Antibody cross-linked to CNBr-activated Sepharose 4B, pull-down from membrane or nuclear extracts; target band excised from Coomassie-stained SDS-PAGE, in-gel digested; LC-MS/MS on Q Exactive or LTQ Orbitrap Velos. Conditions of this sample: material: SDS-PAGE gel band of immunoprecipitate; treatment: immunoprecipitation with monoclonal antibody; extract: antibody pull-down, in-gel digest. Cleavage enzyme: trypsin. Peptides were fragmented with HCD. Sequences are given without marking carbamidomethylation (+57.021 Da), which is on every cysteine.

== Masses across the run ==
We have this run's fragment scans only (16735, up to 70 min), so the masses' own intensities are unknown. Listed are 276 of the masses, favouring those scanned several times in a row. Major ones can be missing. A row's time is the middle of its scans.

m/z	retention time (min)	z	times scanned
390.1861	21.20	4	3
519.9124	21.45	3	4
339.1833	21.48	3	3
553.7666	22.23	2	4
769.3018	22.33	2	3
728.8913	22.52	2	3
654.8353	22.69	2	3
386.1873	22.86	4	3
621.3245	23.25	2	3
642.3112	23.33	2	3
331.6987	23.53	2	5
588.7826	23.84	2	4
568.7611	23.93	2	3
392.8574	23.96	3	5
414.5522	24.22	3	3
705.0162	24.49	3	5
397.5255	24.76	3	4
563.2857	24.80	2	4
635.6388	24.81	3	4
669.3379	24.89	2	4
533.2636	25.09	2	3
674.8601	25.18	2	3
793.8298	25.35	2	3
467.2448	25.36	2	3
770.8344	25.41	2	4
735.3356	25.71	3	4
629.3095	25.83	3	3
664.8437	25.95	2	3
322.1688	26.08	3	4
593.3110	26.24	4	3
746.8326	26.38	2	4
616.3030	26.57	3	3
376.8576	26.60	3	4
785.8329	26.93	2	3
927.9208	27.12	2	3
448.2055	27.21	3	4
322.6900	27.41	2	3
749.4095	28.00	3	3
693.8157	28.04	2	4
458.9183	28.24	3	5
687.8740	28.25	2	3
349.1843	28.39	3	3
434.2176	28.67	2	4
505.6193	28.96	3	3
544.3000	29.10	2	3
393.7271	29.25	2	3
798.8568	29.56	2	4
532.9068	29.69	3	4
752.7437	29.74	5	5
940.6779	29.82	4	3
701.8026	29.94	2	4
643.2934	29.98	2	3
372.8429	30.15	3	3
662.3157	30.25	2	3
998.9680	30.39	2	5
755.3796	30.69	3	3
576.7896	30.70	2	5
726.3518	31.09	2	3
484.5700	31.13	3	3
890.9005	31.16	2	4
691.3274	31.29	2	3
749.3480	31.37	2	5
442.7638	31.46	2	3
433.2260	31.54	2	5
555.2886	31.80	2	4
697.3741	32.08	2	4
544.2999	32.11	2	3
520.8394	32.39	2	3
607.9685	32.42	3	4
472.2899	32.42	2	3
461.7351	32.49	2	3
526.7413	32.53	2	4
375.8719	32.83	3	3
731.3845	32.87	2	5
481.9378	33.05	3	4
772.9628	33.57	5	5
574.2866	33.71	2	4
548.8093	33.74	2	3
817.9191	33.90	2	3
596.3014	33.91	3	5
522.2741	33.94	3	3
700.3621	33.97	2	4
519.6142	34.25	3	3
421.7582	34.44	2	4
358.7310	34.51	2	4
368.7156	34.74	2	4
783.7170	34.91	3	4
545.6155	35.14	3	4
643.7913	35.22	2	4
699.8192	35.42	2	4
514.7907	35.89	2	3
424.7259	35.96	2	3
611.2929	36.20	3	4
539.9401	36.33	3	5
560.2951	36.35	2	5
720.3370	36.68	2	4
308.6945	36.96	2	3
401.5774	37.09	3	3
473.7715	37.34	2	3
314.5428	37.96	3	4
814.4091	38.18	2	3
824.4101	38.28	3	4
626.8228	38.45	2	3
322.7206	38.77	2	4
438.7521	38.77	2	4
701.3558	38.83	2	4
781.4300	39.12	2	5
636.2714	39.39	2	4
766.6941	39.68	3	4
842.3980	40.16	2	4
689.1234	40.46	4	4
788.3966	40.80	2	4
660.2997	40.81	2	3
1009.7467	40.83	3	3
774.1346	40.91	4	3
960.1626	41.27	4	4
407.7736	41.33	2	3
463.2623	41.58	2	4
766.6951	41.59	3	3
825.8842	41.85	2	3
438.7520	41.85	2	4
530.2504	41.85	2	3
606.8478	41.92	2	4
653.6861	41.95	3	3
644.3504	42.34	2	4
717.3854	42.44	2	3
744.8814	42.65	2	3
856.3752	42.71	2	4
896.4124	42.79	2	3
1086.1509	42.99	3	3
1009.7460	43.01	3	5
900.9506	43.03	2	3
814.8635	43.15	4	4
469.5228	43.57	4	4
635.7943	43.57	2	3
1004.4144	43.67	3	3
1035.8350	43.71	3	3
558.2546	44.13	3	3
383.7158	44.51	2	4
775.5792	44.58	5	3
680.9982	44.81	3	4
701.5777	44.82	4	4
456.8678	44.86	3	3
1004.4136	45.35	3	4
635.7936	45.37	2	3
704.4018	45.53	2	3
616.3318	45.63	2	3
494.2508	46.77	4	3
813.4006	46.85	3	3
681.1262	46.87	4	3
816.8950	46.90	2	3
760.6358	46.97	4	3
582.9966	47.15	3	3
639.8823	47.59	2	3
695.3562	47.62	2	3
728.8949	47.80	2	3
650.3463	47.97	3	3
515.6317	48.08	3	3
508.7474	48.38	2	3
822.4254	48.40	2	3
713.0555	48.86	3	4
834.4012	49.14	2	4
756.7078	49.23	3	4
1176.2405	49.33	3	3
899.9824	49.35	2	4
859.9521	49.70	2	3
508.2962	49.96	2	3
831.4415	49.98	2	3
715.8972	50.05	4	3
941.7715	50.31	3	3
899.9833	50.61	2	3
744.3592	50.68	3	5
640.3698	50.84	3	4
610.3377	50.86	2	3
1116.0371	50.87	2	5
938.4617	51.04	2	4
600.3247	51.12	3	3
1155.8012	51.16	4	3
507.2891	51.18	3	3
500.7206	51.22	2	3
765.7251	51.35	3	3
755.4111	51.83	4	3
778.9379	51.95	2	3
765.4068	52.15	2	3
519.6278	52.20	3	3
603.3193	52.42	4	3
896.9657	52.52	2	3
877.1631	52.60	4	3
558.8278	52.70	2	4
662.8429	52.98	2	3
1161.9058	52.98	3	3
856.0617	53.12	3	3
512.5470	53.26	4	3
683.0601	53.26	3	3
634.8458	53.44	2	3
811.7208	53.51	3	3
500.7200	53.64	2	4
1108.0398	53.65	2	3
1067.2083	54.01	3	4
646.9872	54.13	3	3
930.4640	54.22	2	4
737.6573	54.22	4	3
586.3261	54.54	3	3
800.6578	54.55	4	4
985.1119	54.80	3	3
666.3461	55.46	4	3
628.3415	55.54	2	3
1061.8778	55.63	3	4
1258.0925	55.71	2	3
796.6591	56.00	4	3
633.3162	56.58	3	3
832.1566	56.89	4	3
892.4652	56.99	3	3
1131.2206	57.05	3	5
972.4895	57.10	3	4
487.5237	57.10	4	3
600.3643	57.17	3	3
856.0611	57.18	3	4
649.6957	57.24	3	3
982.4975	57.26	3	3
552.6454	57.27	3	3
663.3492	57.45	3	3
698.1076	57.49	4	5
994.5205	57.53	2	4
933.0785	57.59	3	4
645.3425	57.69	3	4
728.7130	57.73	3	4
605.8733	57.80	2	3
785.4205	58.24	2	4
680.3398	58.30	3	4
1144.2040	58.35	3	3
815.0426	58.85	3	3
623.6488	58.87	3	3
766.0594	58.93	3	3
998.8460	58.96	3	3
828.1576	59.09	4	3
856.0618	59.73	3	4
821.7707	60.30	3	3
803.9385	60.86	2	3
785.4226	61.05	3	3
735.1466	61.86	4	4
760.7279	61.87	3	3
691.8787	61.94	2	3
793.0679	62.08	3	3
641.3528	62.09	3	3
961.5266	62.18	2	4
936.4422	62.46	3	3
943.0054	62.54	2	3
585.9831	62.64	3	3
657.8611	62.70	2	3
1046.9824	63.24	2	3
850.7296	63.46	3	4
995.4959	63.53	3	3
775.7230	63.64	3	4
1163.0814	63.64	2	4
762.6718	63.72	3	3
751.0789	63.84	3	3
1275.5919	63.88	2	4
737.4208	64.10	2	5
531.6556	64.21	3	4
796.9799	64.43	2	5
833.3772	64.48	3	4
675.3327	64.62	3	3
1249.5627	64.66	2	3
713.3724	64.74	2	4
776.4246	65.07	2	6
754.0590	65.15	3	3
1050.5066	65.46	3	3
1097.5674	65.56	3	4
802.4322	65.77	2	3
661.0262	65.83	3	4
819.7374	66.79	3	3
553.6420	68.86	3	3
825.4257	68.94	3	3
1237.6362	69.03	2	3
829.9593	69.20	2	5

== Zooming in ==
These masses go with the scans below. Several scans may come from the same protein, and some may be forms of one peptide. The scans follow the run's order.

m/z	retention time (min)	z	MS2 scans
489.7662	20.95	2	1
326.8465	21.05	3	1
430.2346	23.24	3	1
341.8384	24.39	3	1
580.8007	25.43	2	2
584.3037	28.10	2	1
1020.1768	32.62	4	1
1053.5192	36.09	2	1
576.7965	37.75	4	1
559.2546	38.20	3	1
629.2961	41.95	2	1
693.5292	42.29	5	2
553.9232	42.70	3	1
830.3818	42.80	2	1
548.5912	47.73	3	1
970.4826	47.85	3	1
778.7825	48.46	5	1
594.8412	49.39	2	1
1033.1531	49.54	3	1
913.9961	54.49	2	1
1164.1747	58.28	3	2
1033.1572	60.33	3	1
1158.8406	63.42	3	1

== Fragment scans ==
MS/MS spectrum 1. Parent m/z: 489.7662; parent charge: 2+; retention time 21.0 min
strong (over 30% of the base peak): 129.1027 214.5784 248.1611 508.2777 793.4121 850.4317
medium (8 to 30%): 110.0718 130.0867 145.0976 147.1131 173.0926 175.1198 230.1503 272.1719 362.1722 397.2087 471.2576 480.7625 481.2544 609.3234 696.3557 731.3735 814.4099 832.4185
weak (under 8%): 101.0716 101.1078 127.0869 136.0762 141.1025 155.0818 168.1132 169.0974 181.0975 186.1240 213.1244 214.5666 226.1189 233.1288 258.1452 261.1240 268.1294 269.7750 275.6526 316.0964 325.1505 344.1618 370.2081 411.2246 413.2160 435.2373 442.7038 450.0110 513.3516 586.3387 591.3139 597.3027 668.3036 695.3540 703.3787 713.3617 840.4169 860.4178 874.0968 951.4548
Likeliest peptide: KGPSTPYTK - 99%
Peak labels:
101.1078 → a1
127.0869 → internal-GP-28
129.1027 → y1-18
130.0867 → y1-17
136.0762 → Y immonium
147.1131 → y1
155.0818 → internal-GP
168.1132 → b2-18
169.0974 → b2-17
186.1240 → b2
230.1503 → y2-18
233.1288 → internal-PY-28
248.1611 → y2
261.1240 → internal-PY
275.6526 → b6-18^2
344.1618 → internal-TPY-18
362.1722 → internal-TPY
370.2081 → b4
397.2087 → y7^2
411.2246 → y3
471.2576 → b5
480.7625 → prec-18^2
481.2544 → prec-17^2
508.2777 → y4
591.3139 → y5-18
609.3234 → y5
696.3557 → y6
703.3787 → a7
713.3617 → b7-18
731.3735 → b7
793.4121 → y7
814.4099 → b8-18
832.4185 → b8
850.4317 → y8

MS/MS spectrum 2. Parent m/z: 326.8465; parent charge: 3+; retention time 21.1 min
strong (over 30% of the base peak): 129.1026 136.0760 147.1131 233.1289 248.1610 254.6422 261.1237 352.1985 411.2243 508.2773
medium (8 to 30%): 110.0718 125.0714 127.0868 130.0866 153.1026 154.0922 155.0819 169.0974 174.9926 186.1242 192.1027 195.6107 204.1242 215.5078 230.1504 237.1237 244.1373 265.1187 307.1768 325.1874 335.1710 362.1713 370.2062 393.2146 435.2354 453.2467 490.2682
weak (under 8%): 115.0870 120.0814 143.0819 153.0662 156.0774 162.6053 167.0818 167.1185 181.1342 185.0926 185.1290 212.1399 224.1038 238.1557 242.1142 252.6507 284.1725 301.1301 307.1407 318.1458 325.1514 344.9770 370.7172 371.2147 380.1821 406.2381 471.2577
Same neutral mass as scan 1, in a different charge state and at about the same time. The peaks in common include scan 1's b2, b4, b5, y1, y2, y3 and y4.
Likeliest peptide: KGPSTPYTK - 99%
Peak labels:
127.0868 → internal-GP-28
129.1026 → y1-18
130.0866 → y1-17
136.0760 → Y immonium
147.1131 → y1
155.0819 → internal-GP
167.0818 → internal-PS-18
169.0974 → b2-17
185.0926 → internal-PS
186.1242 → b2
224.1038 → internal-GPS-18
230.1504 → y2-18
233.1289 → internal-PY-28
237.1237 → internal-YT-28
242.1142 → internal-GPS
248.1610 → y2
254.6422 → y4^2
261.1237 → internal-PY
265.1187 → internal-YT
352.1985 → b4-18
362.1713 → internal-TPY
370.2062 → b4
393.2146 → y3-18
411.2243 → y3
453.2467 → b5-18
471.2577 → b5
490.2682 → y4-18
508.2773 → y4

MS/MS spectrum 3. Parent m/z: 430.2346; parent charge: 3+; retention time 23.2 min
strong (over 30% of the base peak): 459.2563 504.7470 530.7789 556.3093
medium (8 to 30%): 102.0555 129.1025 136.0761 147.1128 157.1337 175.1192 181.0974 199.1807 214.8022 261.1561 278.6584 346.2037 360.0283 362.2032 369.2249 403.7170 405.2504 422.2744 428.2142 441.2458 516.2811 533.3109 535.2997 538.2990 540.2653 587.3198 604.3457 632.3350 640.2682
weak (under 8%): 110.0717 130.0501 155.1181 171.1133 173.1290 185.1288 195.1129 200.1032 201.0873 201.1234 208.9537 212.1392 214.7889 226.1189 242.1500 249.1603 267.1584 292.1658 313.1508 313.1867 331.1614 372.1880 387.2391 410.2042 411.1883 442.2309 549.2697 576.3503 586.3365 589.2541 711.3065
Likeliest peptide: KYIQAEPPTNK - 99%
Peak labels:
102.0555 → E immonium
129.1025 → y1-18
136.0761 → Y immonium
147.1128 → y1
261.1561 → y2
267.1584 → b4^2
278.6584 → y5^2
292.1658 → b2
313.1508 → internal-PTN
313.1867 → internal-IQA
362.2032 → y3
387.2391 → b3-18
405.2504 → b3
410.2042 → internal-PPTN
441.2458 → y4-18
442.2309 → y4-17
459.2563 → y4
516.2811 → b4-17
533.3109 → b4
538.2990 → y5-18
556.3093 → y5
576.3503 → a5
586.3365 → b5-18
587.3198 → b5-17
604.3457 → b5

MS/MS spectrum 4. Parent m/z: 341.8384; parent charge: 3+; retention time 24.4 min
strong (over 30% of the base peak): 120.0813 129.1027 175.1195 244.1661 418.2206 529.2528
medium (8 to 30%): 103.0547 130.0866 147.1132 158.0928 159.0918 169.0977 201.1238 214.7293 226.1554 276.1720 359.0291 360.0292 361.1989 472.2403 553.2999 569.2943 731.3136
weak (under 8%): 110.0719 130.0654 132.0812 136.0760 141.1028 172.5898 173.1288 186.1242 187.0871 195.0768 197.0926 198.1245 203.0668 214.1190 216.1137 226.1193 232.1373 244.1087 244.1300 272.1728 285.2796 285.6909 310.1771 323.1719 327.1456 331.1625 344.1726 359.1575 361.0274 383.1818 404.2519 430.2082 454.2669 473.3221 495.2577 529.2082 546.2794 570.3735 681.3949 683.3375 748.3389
Likeliest peptide: FKSDQGWR - 99%
Peak labels:
120.0813 → F immonium
158.0928 → y1-17
159.0918 → W immonium
172.5898 → y2-17^2
175.1195 → y1
276.1720 → b2
331.1625 → internal-KSD
344.1726 → y2-17
361.1989 → y2
418.2206 → y3
430.2082 → y7-17^2
529.2528 → y4-17
546.2794 → y4
731.3136 → y6-17
748.3389 → y6

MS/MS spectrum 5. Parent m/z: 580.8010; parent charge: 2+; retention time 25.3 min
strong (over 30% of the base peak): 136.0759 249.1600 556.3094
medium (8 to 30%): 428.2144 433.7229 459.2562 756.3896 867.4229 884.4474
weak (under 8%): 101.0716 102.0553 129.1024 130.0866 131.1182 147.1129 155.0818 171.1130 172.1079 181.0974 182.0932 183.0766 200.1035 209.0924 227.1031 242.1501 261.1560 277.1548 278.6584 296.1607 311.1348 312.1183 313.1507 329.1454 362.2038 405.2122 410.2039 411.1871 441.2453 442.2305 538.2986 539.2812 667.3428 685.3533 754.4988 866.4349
Relative to scan 3, the neutral mass is about 128.09 Da lighter. The peaks in common include that scan's y1, y2, y3, y4, y5 and y5^2. Moved by the same mass: that scan's b3 to 277.1548 (b2 here), b4 to 405.2122 (b3 here).
Likeliest peptide: YIQAEPPTNK - 99%
Peak labels:
101.0716 → Q immonium
102.0553 → E immonium
129.1024 → y1-18
130.0866 → y1-17
136.0759 → Y immonium
147.1129 → y1
172.1079 → internal-QA-28
200.1035 → internal-QA
209.0924 → internal-EP-18
227.1031 → internal-EP
242.1501 → internal-IQ
249.1600 → a2
261.1560 → y2
277.1548 → b2
278.6584 → y5^2
296.1607 → internal-PPT
311.1348 → internal-QAE-18
313.1507 → internal-PTN
329.1454 → internal-QAE
362.2038 → y3
405.2122 → b3
410.2039 → internal-PPTN
433.7229 → y8-18^2
441.2453 → y4-18
442.2305 → y4-17
459.2562 → y4
538.2986 → y5-18
539.2812 → y5-17
556.3094 → y5
667.3428 → y6-18
685.3533 → y6
756.3896 → y7
866.4349 → y8-18
867.4229 → y8-17
884.4474 → y8

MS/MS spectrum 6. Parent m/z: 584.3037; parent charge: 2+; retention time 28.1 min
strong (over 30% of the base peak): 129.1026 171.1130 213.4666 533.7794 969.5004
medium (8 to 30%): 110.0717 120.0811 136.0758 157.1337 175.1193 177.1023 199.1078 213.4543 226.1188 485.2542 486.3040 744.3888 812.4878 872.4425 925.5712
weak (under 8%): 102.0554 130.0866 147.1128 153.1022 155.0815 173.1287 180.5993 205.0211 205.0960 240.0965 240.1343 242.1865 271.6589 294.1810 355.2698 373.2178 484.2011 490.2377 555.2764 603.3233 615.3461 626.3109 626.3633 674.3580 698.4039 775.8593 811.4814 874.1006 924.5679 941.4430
Likeliest peptide: TPPQEELPTR - 99%
Peak labels:
102.0554 → E immonium
171.1130 → a2
175.1193 → y1
199.1078 → b2
226.1188 → internal-PQ
373.2178 → y3
484.2011 → internal-PQEE
485.2542 → y8^2
486.3040 → y4
533.7794 → y9^2
615.3461 → y5
744.3888 → y6
872.4425 → y7
969.5004 → y8

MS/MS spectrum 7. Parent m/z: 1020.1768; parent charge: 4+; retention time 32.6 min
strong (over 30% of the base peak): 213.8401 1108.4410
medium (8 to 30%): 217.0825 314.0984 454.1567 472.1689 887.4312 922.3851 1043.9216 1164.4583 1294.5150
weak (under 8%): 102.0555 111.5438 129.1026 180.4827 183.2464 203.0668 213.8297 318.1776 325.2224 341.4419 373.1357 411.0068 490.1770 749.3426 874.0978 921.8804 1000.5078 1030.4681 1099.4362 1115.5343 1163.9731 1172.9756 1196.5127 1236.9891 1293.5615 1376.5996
Likeliest peptide: DSESAPVKGGTMTDLDEQEDESMETTGKDEDENSTGNK with an M+1 precursor - 90%
Peak labels:
102.0555 → E immonium
129.1026 → y1-18
203.0668 → b2
314.0984 → b3-18
318.1776 → y3
325.2224 → internal-PVK
373.1357 → internal-DEQ
472.1689 → b5-18
490.1770 → b5
749.3426 → y7
921.8804 → y17^2
922.3851 → y17^2+i
1043.9216 → y19^2
1099.4362 → y20-18^2
1108.4410 → y10
1163.9731 → y21-17^2
1196.5127 → y33^3
1236.9891 → y22^2
1293.5615 → y12
1294.5150 → y23^2
1376.5996 → b14

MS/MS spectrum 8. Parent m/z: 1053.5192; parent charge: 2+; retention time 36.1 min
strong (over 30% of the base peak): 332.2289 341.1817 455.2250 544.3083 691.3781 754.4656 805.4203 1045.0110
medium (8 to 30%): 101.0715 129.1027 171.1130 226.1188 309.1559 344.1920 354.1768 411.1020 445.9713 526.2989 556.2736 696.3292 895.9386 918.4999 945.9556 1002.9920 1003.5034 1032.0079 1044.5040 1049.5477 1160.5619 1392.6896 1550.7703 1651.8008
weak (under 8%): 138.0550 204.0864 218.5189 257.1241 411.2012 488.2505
Likeliest peptide: TPQQTSASQQMLNFPDKGK - 99%
Peak labels:
101.0715 → Q immonium
129.1027 → y1-18
171.1130 → a2
226.1188 → internal-PQ
257.1241 → internal-QQ
309.1559 → b3-18
332.2289 → y3
341.1817 → internal-PDK
354.1768 → internal-PQQ
455.2250 → b4
488.2505 → internal-FPDK
526.2989 → y5-18
544.3083 → y5
556.2736 → b5
691.3781 → y6
696.3292 → b7-18
805.4203 → y7
918.4999 → y8
945.9556 → y17-17^2
1002.9920 → y18^2
1044.5040 → prec-18^2
1045.0110 → prec-17^2
1049.5477 → y9
1160.5619 → y10-17
1392.6896 → y12
1550.7703 → y14
1651.8008 → y15

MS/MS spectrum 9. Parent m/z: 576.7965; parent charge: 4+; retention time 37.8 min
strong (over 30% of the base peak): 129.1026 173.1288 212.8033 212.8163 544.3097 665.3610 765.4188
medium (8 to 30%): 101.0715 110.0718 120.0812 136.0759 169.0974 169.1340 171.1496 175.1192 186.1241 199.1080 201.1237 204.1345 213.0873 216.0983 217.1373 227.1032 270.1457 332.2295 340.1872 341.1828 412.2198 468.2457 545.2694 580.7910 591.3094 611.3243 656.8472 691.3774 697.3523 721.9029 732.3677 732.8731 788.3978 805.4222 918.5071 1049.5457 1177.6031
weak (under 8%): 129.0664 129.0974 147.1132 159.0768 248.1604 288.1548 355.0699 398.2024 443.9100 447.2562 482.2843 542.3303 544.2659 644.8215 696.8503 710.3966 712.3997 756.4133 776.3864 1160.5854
Likeliest peptide: GKPELQTSASQQMLNFPDKGK - 99%
Peak labels:
101.0715 → Q immonium
120.0812 → F immonium
129.1026 → y1-18
147.1132 → y1
169.0974 → b2-17
186.1241 → b2
204.1345 → y2
332.2295 → y3
340.1872 → internal-PEL
341.1828 → internal-PDK
398.2024 → internal-PDKG
412.2198 → b4
447.2562 → y4
468.2457 → internal-PELQ
544.3097 → y5
580.7910 → y10-17^2
644.8215 → y11-17^2
691.3774 → y6
696.8503 → y12^2
732.3677 → y13^2
732.8731 → y13^2+i
788.3978 → y7-17
805.4222 → y7
918.5071 → y8
1049.5457 → y9
1160.5854 → y10-17
1177.6031 → y10

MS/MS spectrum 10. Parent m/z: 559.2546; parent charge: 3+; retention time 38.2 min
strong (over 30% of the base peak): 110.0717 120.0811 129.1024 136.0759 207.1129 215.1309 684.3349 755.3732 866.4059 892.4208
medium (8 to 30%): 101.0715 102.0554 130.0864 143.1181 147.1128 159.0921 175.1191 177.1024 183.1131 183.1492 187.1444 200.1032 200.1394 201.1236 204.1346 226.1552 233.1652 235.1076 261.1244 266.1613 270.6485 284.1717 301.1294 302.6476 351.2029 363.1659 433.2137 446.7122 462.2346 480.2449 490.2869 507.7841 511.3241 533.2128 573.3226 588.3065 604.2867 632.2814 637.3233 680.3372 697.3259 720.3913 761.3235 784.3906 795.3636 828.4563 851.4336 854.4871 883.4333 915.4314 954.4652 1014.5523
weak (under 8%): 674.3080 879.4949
Likeliest peptide: M[Oxidation]DRNVEMFM[Oxidation]TIEK - 99%
Peak labels:
102.0554 → E immonium
120.0811 → F immonium
129.1024 → y1-18
130.0864 → y1-17
147.1128 → y1
490.2869 → y4
533.2128 → b4
573.3226 → y5-64
604.2867 → a5
632.2814 → b5
637.3233 → y5
697.3259 → b6-64
720.3913 → y6-64
761.3235 → b6
784.3906 → y6
851.4336 → y7-64
915.4314 → y7

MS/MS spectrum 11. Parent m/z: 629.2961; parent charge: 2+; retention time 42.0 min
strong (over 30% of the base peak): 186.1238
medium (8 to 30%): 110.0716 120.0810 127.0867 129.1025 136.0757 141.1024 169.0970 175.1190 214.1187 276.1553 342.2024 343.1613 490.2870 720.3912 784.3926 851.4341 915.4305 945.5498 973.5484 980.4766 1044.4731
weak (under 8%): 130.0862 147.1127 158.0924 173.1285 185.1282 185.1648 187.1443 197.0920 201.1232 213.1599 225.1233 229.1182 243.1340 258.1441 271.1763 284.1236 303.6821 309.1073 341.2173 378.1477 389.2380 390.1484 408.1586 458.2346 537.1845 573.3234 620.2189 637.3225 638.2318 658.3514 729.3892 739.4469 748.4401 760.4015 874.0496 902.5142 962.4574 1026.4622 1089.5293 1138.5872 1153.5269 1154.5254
Against scan 10, this peptide measures about 418.16 Da lighter. The peaks in common include scan 10's y1, y4, y5, y6 and y7. Shifted by that mass: scan 10's b5 to 214.1187 (b2 here), b6 to 343.1613 (b3 here).
Likeliest peptide: NVEMFM[Oxidation]TIEK - 99%
Peak labels:
120.0810 → F immonium
129.1025 → y1-18
130.0862 → y1-17
147.1127 → y1
186.1238 → a2
197.0920 → b2-17
201.1232 → internal-VE-28
214.1187 → b2
225.1233 → internal-IE-18
229.1182 → internal-VE
243.1340 → internal-IE
258.1441 → y2-18
276.1553 → y2
343.1613 → b3
389.2380 → y3
390.1484 → internal-EMF-18
408.1586 → internal-EMF
490.2870 → y4
573.3234 → y5-64
637.3225 → y5
720.3912 → y6-64
784.3926 → y6
851.4341 → y7-64
915.4305 → y7
980.4766 → y8-64
1026.4622 → y8-18
1044.4731 → y8

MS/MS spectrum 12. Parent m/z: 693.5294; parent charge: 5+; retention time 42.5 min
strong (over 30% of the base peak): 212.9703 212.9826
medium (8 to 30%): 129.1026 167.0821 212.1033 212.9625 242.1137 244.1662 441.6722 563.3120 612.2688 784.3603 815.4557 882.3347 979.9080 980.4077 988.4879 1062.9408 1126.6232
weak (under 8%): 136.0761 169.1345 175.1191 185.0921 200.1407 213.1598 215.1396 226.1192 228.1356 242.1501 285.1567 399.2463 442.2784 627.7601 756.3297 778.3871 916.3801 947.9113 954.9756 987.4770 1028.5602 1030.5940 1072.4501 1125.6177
Likeliest peptide: GHREEEQEDLTKDM[Oxidation]DEPSPVPNVEEVTLPK - 60%
Peak labels:
129.1026 → y1-18
244.1662 → y2
563.3120 → y10^2
612.2688 → b10^2
784.3603 → b13^2
815.4557 → y7
979.9080 → b16^2
980.4077 → b16^2+i
1028.5602 → y9
1062.9408 → b18-18^2
1125.6177 → y10
1126.6232 → y10+i

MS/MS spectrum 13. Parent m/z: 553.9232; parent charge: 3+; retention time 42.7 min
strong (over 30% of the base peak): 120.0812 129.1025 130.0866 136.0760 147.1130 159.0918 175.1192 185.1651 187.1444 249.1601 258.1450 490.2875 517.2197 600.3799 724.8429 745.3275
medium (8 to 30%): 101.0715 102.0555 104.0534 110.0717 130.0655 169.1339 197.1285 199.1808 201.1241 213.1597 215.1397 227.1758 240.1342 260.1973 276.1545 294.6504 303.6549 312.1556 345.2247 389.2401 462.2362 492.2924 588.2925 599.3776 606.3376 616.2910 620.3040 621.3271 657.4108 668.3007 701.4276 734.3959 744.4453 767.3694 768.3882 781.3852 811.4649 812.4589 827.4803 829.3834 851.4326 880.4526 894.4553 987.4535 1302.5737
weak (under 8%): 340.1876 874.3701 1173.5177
Relative to scan 10, the neutral mass is about 15.99 Da lighter. Shared peaks include that scan's y1 and y4. Shifted by that mass: that scan's b4 to 517.2197, b5 to 616.2910, b6 to 745.3275, y5 to 621.3271, y6 to 768.3882.
Likeliest peptide: MDRNVEM[Oxidation]FMTIEK - 99%
Peak labels:
102.0555 → E immonium
104.0534 → M immonium
120.0812 → F immonium
129.1025 → y1-18
130.0866 → y1-17
147.1130 → y1
258.1450 → y2-18
276.1545 → y2
389.2401 → y3
490.2875 → y4
517.2197 → b4
588.2925 → a5
616.2910 → b5
621.3271 → y5
745.3275 → b6
768.3882 → y6
851.4326 → y7-64

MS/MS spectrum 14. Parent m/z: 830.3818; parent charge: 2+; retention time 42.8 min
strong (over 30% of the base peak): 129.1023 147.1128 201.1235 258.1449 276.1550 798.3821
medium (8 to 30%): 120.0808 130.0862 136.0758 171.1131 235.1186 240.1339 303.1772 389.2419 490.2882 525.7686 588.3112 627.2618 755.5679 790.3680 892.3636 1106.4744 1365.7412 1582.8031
The same neutral mass as scan 13, in a different charge state and at about the same time. A modification may sit on another residue here, which would move the fragments between the two sites. The peaks in common include that scan's y1, y2, y3 and y4.
Likeliest peptide: M[Oxidation]DRNVEMFMTIEK - 55%; or MDRNVEM[Oxidation]FMTIEK - 35%
Localization is not certain.
Peak labels (best match):
120.0808 → F immonium
129.1023 → y1-18
130.0862 → y1-17
147.1128 → y1
258.1449 → y2-18
276.1550 → y2
389.2419 → y3
490.2882 → y4
627.2618 → b10-18^2
798.3821 → prec-64^2
892.3636 → b7
1106.4744 → b9-64

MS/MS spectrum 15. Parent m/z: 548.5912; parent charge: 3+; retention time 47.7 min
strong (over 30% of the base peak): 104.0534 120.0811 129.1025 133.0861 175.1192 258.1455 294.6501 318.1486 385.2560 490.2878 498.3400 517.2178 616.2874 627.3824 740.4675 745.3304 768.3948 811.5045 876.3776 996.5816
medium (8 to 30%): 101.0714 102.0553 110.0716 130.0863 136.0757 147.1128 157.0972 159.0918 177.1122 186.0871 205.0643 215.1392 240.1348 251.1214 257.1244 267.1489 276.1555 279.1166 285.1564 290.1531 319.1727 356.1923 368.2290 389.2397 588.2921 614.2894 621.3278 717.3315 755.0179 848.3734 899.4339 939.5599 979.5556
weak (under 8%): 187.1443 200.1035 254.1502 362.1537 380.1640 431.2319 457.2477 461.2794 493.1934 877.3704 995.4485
Compared with scan 13, the neutral mass is about 16.00 Da lighter. Recurring here: that scan's b5, b6, y1, y2, y3, y4, y5 and y6.
Likeliest peptide: MDRNVEMFMTIEK - 99%
Peak labels:
102.0553 → E immonium
104.0534 → M immonium
120.0811 → F immonium
129.1025 → y1-18
130.0863 → y1-17
147.1128 → y1
258.1455 → y2-18
276.1555 → y2
362.1537 → internal-FMT-18
380.1640 → internal-FMT
389.2397 → y3
490.2878 → y4
517.2178 → b4
588.2921 → a5
616.2874 → b5
621.3278 → y5
717.3315 → a6
745.3304 → b6
768.3948 → y6
848.3734 → a7
876.3776 → b7
899.4339 → y7
Probably mixed in: VGQALELPLR [z=2] - b2 157.0972, y1 175.1192, b3 285.1564, b4 356.1923, y3 385.2560, y4 498.3400, y5 627.3824, y6 740.4675, y7 811.5045, y8 939.5599, y9 996.5816

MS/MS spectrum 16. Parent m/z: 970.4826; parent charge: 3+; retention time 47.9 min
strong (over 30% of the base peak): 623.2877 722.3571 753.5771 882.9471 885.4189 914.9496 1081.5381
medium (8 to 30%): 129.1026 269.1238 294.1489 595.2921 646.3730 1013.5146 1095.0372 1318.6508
Likeliest peptide: NNASHVVYPVPGNLEEEEWVRPVM[Oxidation]K - 90%
Peak labels:
129.1026 → y1-18
269.1238 → internal-PGN
294.1489 → y2
595.2921 → a6
623.2877 → b6
646.3730 → y5
722.3571 → b7
882.9471 → y15-64^2
885.4189 → b8
914.9496 → y15^2
1081.5381 → b10
1318.6508 → y10

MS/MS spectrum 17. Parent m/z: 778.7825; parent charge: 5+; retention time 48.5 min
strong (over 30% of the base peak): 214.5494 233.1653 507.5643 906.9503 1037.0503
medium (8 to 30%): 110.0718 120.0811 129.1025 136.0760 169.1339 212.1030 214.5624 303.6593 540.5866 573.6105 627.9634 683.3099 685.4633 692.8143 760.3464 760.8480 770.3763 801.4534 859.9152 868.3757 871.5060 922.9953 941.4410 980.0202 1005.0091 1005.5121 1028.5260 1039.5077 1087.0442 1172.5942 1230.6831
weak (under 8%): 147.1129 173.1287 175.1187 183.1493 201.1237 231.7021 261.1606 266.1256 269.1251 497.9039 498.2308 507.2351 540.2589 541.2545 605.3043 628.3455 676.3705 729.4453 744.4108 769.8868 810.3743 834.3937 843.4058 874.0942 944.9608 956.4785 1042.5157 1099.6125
Likeliest peptide: HQGTVTEDKN[Deamidated]NASHVVYPVPGNLEEEEWVRPVMK - 45%; or HQGTVTEDKNN[Deamidated]ASHVVYPVPGNLEEEEWVRPVMK - 40%
Localization is not certain.
Peak labels (best match):
110.0718 → H immonium
129.1025 → y1-18
136.0760 → Y immonium
147.1129 → y1
173.1287 → internal-TV-28
201.1237 → internal-TV
266.1256 → b2
269.1251 → internal-PGN
303.6593 → b6-18^2
507.5643 → b14^3
540.5866 → b15^3
573.6105 → b16^3
627.9634 → b17^3
683.3099 → b13-18^2
729.4453 → y6
760.8480 → b14^2
810.3743 → b15^2
859.9152 → b16^2
868.3757 → b8
906.9503 → y15^2
941.4410 → b17^2
956.4785 → y16^2
1005.0091 → y17^2
1005.5121 → y17^2+i
1039.5077 → b19^2

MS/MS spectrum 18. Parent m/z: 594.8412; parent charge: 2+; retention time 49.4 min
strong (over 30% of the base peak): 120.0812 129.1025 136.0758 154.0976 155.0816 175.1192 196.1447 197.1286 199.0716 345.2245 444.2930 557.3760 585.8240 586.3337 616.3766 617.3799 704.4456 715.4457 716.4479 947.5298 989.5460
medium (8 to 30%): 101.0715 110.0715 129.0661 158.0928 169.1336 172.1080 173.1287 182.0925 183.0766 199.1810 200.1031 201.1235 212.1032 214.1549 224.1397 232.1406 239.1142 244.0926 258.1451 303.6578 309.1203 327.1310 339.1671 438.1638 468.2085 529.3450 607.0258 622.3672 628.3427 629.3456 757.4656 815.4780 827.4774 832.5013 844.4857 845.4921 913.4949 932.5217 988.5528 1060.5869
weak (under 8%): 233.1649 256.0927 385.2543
Likeliest peptide: QIDQFLVVAR - 99%
Peak labels:
101.0715 → a1
120.0812 → F immonium
158.0928 → y1-17
175.1192 → y1
214.1549 → a2
224.1397 → b2-18
339.1671 → b3-18
345.2245 → y3
444.2930 → y4
468.2085 → b4-17
557.3760 → y5
704.4456 → y6
815.4780 → y7-17
832.5013 → y7
947.5298 → y8

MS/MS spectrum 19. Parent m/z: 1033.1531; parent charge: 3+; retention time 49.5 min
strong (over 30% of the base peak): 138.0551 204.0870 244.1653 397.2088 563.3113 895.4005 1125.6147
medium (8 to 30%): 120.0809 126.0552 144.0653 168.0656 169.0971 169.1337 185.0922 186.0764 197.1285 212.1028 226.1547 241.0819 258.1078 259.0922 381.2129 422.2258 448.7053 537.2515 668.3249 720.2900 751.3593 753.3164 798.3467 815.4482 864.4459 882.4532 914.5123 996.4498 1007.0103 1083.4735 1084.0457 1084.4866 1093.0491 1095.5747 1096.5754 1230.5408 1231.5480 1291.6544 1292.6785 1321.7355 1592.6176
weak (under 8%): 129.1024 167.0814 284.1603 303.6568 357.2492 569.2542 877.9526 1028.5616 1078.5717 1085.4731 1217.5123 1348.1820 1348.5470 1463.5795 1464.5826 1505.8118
Likeliest peptide: EEEQEDLTKDMDEPSPVPNVEEVTLPK - 99%
Peak labels:
129.1024 → y1-18
226.1547 → y2-18
241.0819 → b2-18
244.1653 → y2
259.0922 → b2
284.1603 → internal-SPV
357.2492 → y3
381.2129 → internal-PSPV
563.3113 → y10^2
569.2542 → internal-PNVEE
668.3249 → internal-PNVEEV
815.4482 → y7
914.5123 → y8
1028.5616 → y9
1083.4735 → b19-18^2
1084.4866 → b9-18
1085.4731 → b9-17
1125.6147 → y10
1217.5123 → b10
1321.7355 → y12
1348.5470 → b11
1463.5795 → b12
1464.5826 → b12+i
1505.8118 → y14
1592.6176 → b13

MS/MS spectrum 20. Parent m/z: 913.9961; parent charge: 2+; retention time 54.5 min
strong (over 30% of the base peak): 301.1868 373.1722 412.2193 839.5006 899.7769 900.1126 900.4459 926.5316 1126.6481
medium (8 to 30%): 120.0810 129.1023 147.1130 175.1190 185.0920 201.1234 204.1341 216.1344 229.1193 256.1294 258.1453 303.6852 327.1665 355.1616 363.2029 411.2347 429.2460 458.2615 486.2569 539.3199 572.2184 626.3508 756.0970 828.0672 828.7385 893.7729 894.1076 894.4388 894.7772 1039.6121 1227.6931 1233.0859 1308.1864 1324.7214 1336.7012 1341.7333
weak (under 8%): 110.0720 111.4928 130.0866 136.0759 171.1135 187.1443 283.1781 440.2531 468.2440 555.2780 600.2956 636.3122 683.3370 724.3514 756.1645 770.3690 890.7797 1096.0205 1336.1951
Likeliest peptide: SGLDLNTSLSPSLLQPGK - 99%
Peak labels:
129.1023 → y1-18
130.0866 → y1-17
147.1130 → y1
171.1135 → internal-GL
185.0920 → internal-SP
201.1234 → internal-SL
204.1341 → y2
229.1193 → internal-LD
258.1453 → b3
283.1781 → y3-18
301.1868 → y3
355.1616 → b4-18
373.1722 → b4
411.2347 → y4-18
412.2193 → y4-17
429.2460 → y4
458.2615 → a5
468.2440 → b5-18
486.2569 → b5
539.3199 → internal-PSLLQ
600.2956 → b6
683.3370 → b7-18
770.3690 → b8-18
839.5006 → y8
926.5316 → y9
1039.6121 → y10
1126.6481 → y11
1227.6931 → y12
1324.7214 → y13-17
1341.7333 → y13

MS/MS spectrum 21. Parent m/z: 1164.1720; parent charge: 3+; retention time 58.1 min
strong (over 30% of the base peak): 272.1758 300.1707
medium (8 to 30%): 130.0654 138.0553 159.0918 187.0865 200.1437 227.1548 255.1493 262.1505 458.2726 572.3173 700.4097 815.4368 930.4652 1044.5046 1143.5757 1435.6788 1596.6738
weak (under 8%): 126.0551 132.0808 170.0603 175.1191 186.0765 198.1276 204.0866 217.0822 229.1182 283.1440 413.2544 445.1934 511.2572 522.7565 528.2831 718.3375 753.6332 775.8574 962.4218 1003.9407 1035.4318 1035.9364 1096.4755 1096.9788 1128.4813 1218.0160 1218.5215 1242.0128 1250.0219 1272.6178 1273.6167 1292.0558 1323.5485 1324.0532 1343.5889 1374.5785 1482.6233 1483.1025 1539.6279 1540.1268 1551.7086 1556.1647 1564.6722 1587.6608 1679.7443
Likeliest peptide: WILDTDTFNEWM[Oxidation]NEEDYEVNDDKNPVSR - 99%
Peak labels:
159.0918 → W immonium
175.1191 → y1
217.0822 → internal-DT
229.1182 → internal-LD
262.1505 → y2
272.1758 → a2
300.1707 → b2
413.2544 → b3
445.1934 → internal-LDTD
458.2726 → y4
522.7565 → y9^2
528.2831 → b4
572.3173 → y5
700.4097 → y6
718.3375 → y12^2
775.8574 → y13^2
815.4368 → y7
930.4652 → y8
1035.4318 → y17^2
1035.9364 → y17^2+i
1044.5046 → y9
1096.4755 → y18-64^2
1096.9788 → y18-64^2+i
1128.4813 → y18^2
1143.5757 → y10
1218.0160 → y20-64^2
1218.5215 → b10-17
1250.0219 → y20^2
1272.6178 → y11
1273.6167 → y11+i
1323.5485 → y21^2
1435.6788 → y12
1539.6279 → y25^2
1540.1268 → y25^2+i
1587.6608 → y26-17^2
1679.7443 → y14

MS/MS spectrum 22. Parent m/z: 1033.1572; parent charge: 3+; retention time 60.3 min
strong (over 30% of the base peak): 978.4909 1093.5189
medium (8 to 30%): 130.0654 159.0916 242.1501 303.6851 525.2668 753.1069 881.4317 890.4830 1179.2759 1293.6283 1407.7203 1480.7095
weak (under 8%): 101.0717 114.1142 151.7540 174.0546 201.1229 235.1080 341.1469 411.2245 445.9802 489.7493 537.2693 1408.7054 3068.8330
Likeliest peptide: SLQNNQDVSFENIQWSIDPGADLSQYK with an M+1 precursor - 60%
Peak labels:
101.0717 → Q immonium
159.0916 → W immonium
201.1229 → b2
235.1080 → internal-SF
242.1501 → internal-LQ
341.1469 → internal-DPGA
489.7493 → y9^2
525.2668 → y4
881.4317 → y8
978.4909 → y9
1093.5189 → y10
1293.6283 → y12

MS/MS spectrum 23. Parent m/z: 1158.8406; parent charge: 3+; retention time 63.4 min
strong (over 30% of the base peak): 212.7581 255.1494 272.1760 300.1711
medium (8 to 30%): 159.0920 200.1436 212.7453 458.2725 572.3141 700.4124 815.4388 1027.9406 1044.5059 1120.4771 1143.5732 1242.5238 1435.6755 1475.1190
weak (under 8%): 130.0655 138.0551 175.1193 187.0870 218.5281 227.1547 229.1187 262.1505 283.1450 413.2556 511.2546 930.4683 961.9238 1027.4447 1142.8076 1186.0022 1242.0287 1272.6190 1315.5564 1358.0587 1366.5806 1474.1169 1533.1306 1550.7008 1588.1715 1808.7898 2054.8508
Relative to scan 21, the neutral mass is about 15.99 Da lighter. Recurring here: scan 21's y5, y6, y7, y8, y9, y10, y11 and y12. Moved by the same mass, divided by the ion's charge: scan 21's y17^2 to 1027.4447, y18^2 to 1120.4771, y20^2 to 1242.0287, y21^2 to 1315.5564.
Likeliest peptide: WILDTDTFNEWMNEEDYEVNDDKNPVSR - 99%
Peak labels:
159.0920 → W immonium
175.1193 → y1
229.1187 → internal-LD
262.1505 → y2
272.1760 → a2
300.1711 → b2
413.2556 → b3
458.2725 → y4
572.3141 → y5
700.4124 → y6
815.4388 → y7
930.4683 → y8
961.9238 → y16^2
1027.4447 → y17^2
1027.9406 → y17^2+i
1044.5059 → y9
1120.4771 → y18^2
1143.5732 → y10
1242.0287 → y20^2
1242.5238 → y20^2+i
1272.6190 → y11
1315.5564 → y21^2
1435.6755 → y12
1474.1169 → y24^2
1550.7008 → y13
1588.1715 → y26^2
1808.7898 → y15

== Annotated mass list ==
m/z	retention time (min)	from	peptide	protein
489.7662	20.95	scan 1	KGPSTPYTK	SMARCC2
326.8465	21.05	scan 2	KGPSTPYTK	SMARCC2
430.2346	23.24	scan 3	KYIQAEPPTNK	SMARCC2
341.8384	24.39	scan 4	FKSDQGWR	SMARCC2
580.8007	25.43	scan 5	YIQAEPPTNK	SMARCC2
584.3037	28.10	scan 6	TPPQEELPTR	RBBP8
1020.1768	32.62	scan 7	DSESAPVKGGTMTDLDEQEDESMETTGKDEDENSTGNK with an M+1 precursor	SMARCC2
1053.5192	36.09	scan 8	TPQQTSASQQMLNFPDKGK	SMARCC2
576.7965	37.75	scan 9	GKPELQTSASQQMLNFPDKGK	a variant or close relative of SMARCC2
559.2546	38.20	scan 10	M[Oxidation]DRNVEMFM[Oxidation]TIEK	SMARCC2
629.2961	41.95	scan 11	NVEMFM[Oxidation]TIEK	SMARCC2
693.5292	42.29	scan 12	GHREEEQEDLTKDM[Oxidation]DEPSPVPNVEEVTLPK (uncertain)	SMARCC2, if the peptide is right
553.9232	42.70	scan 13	MDRNVEM[Oxidation]FMTIEK	SMARCC2
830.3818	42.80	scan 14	M[Oxidation]DRNVEMFMTIEK (site uncertain)	SMARCC2
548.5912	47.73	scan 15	MDRNVEMFMTIEK	SMARCC2
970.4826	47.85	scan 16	NNASHVVYPVPGNLEEEEWVRPVM[Oxidation]K	SMARCC2
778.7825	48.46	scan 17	HQGTVTEDKN[Deamidated]NASHVVYPVPGNLEEEEWVRPVMK (site uncertain)	SMARCC2
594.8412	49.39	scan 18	QIDQFLVVAR	MTA2 (or a close relative)
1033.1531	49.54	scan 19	EEEQEDLTKDMDEPSPVPNVEEVTLPK	SMARCC2
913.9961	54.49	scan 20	SGLDLNTSLSPSLLQPGK	RBBP8
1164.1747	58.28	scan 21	WILDTDTFNEWM[Oxidation]NEEDYEVNDDKNPVSR	SMARCC2
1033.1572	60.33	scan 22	SLQNNQDVSFENIQWSIDPGADLSQYK with an M+1 precursor (uncertain)	RBBP8, if the peptide is right
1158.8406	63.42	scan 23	WILDTDTFNEWMNEEDYEVNDDKNPVSR	SMARCC2

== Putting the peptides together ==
- Scans 1, 2, 3, 4, 5, 7, 8, 9, 10, 11, 13, 14, 15, 16, 17, 19, 21 and 23: 13 peptides of SWI/SNF complex subunit SMARCC2 (SMARCC2, Q8TAQ2, Homo sapiens) or of its close relatives. Scan 12 may belong here too.
- Scans 6 and 20: 2 peptides of DNA endonuclease RBBP8 (RBBP8, Q99708, Homo sapiens). These scans cover residues 315-324 and 338-355 of its 897 residues. Scan 22 may belong here too.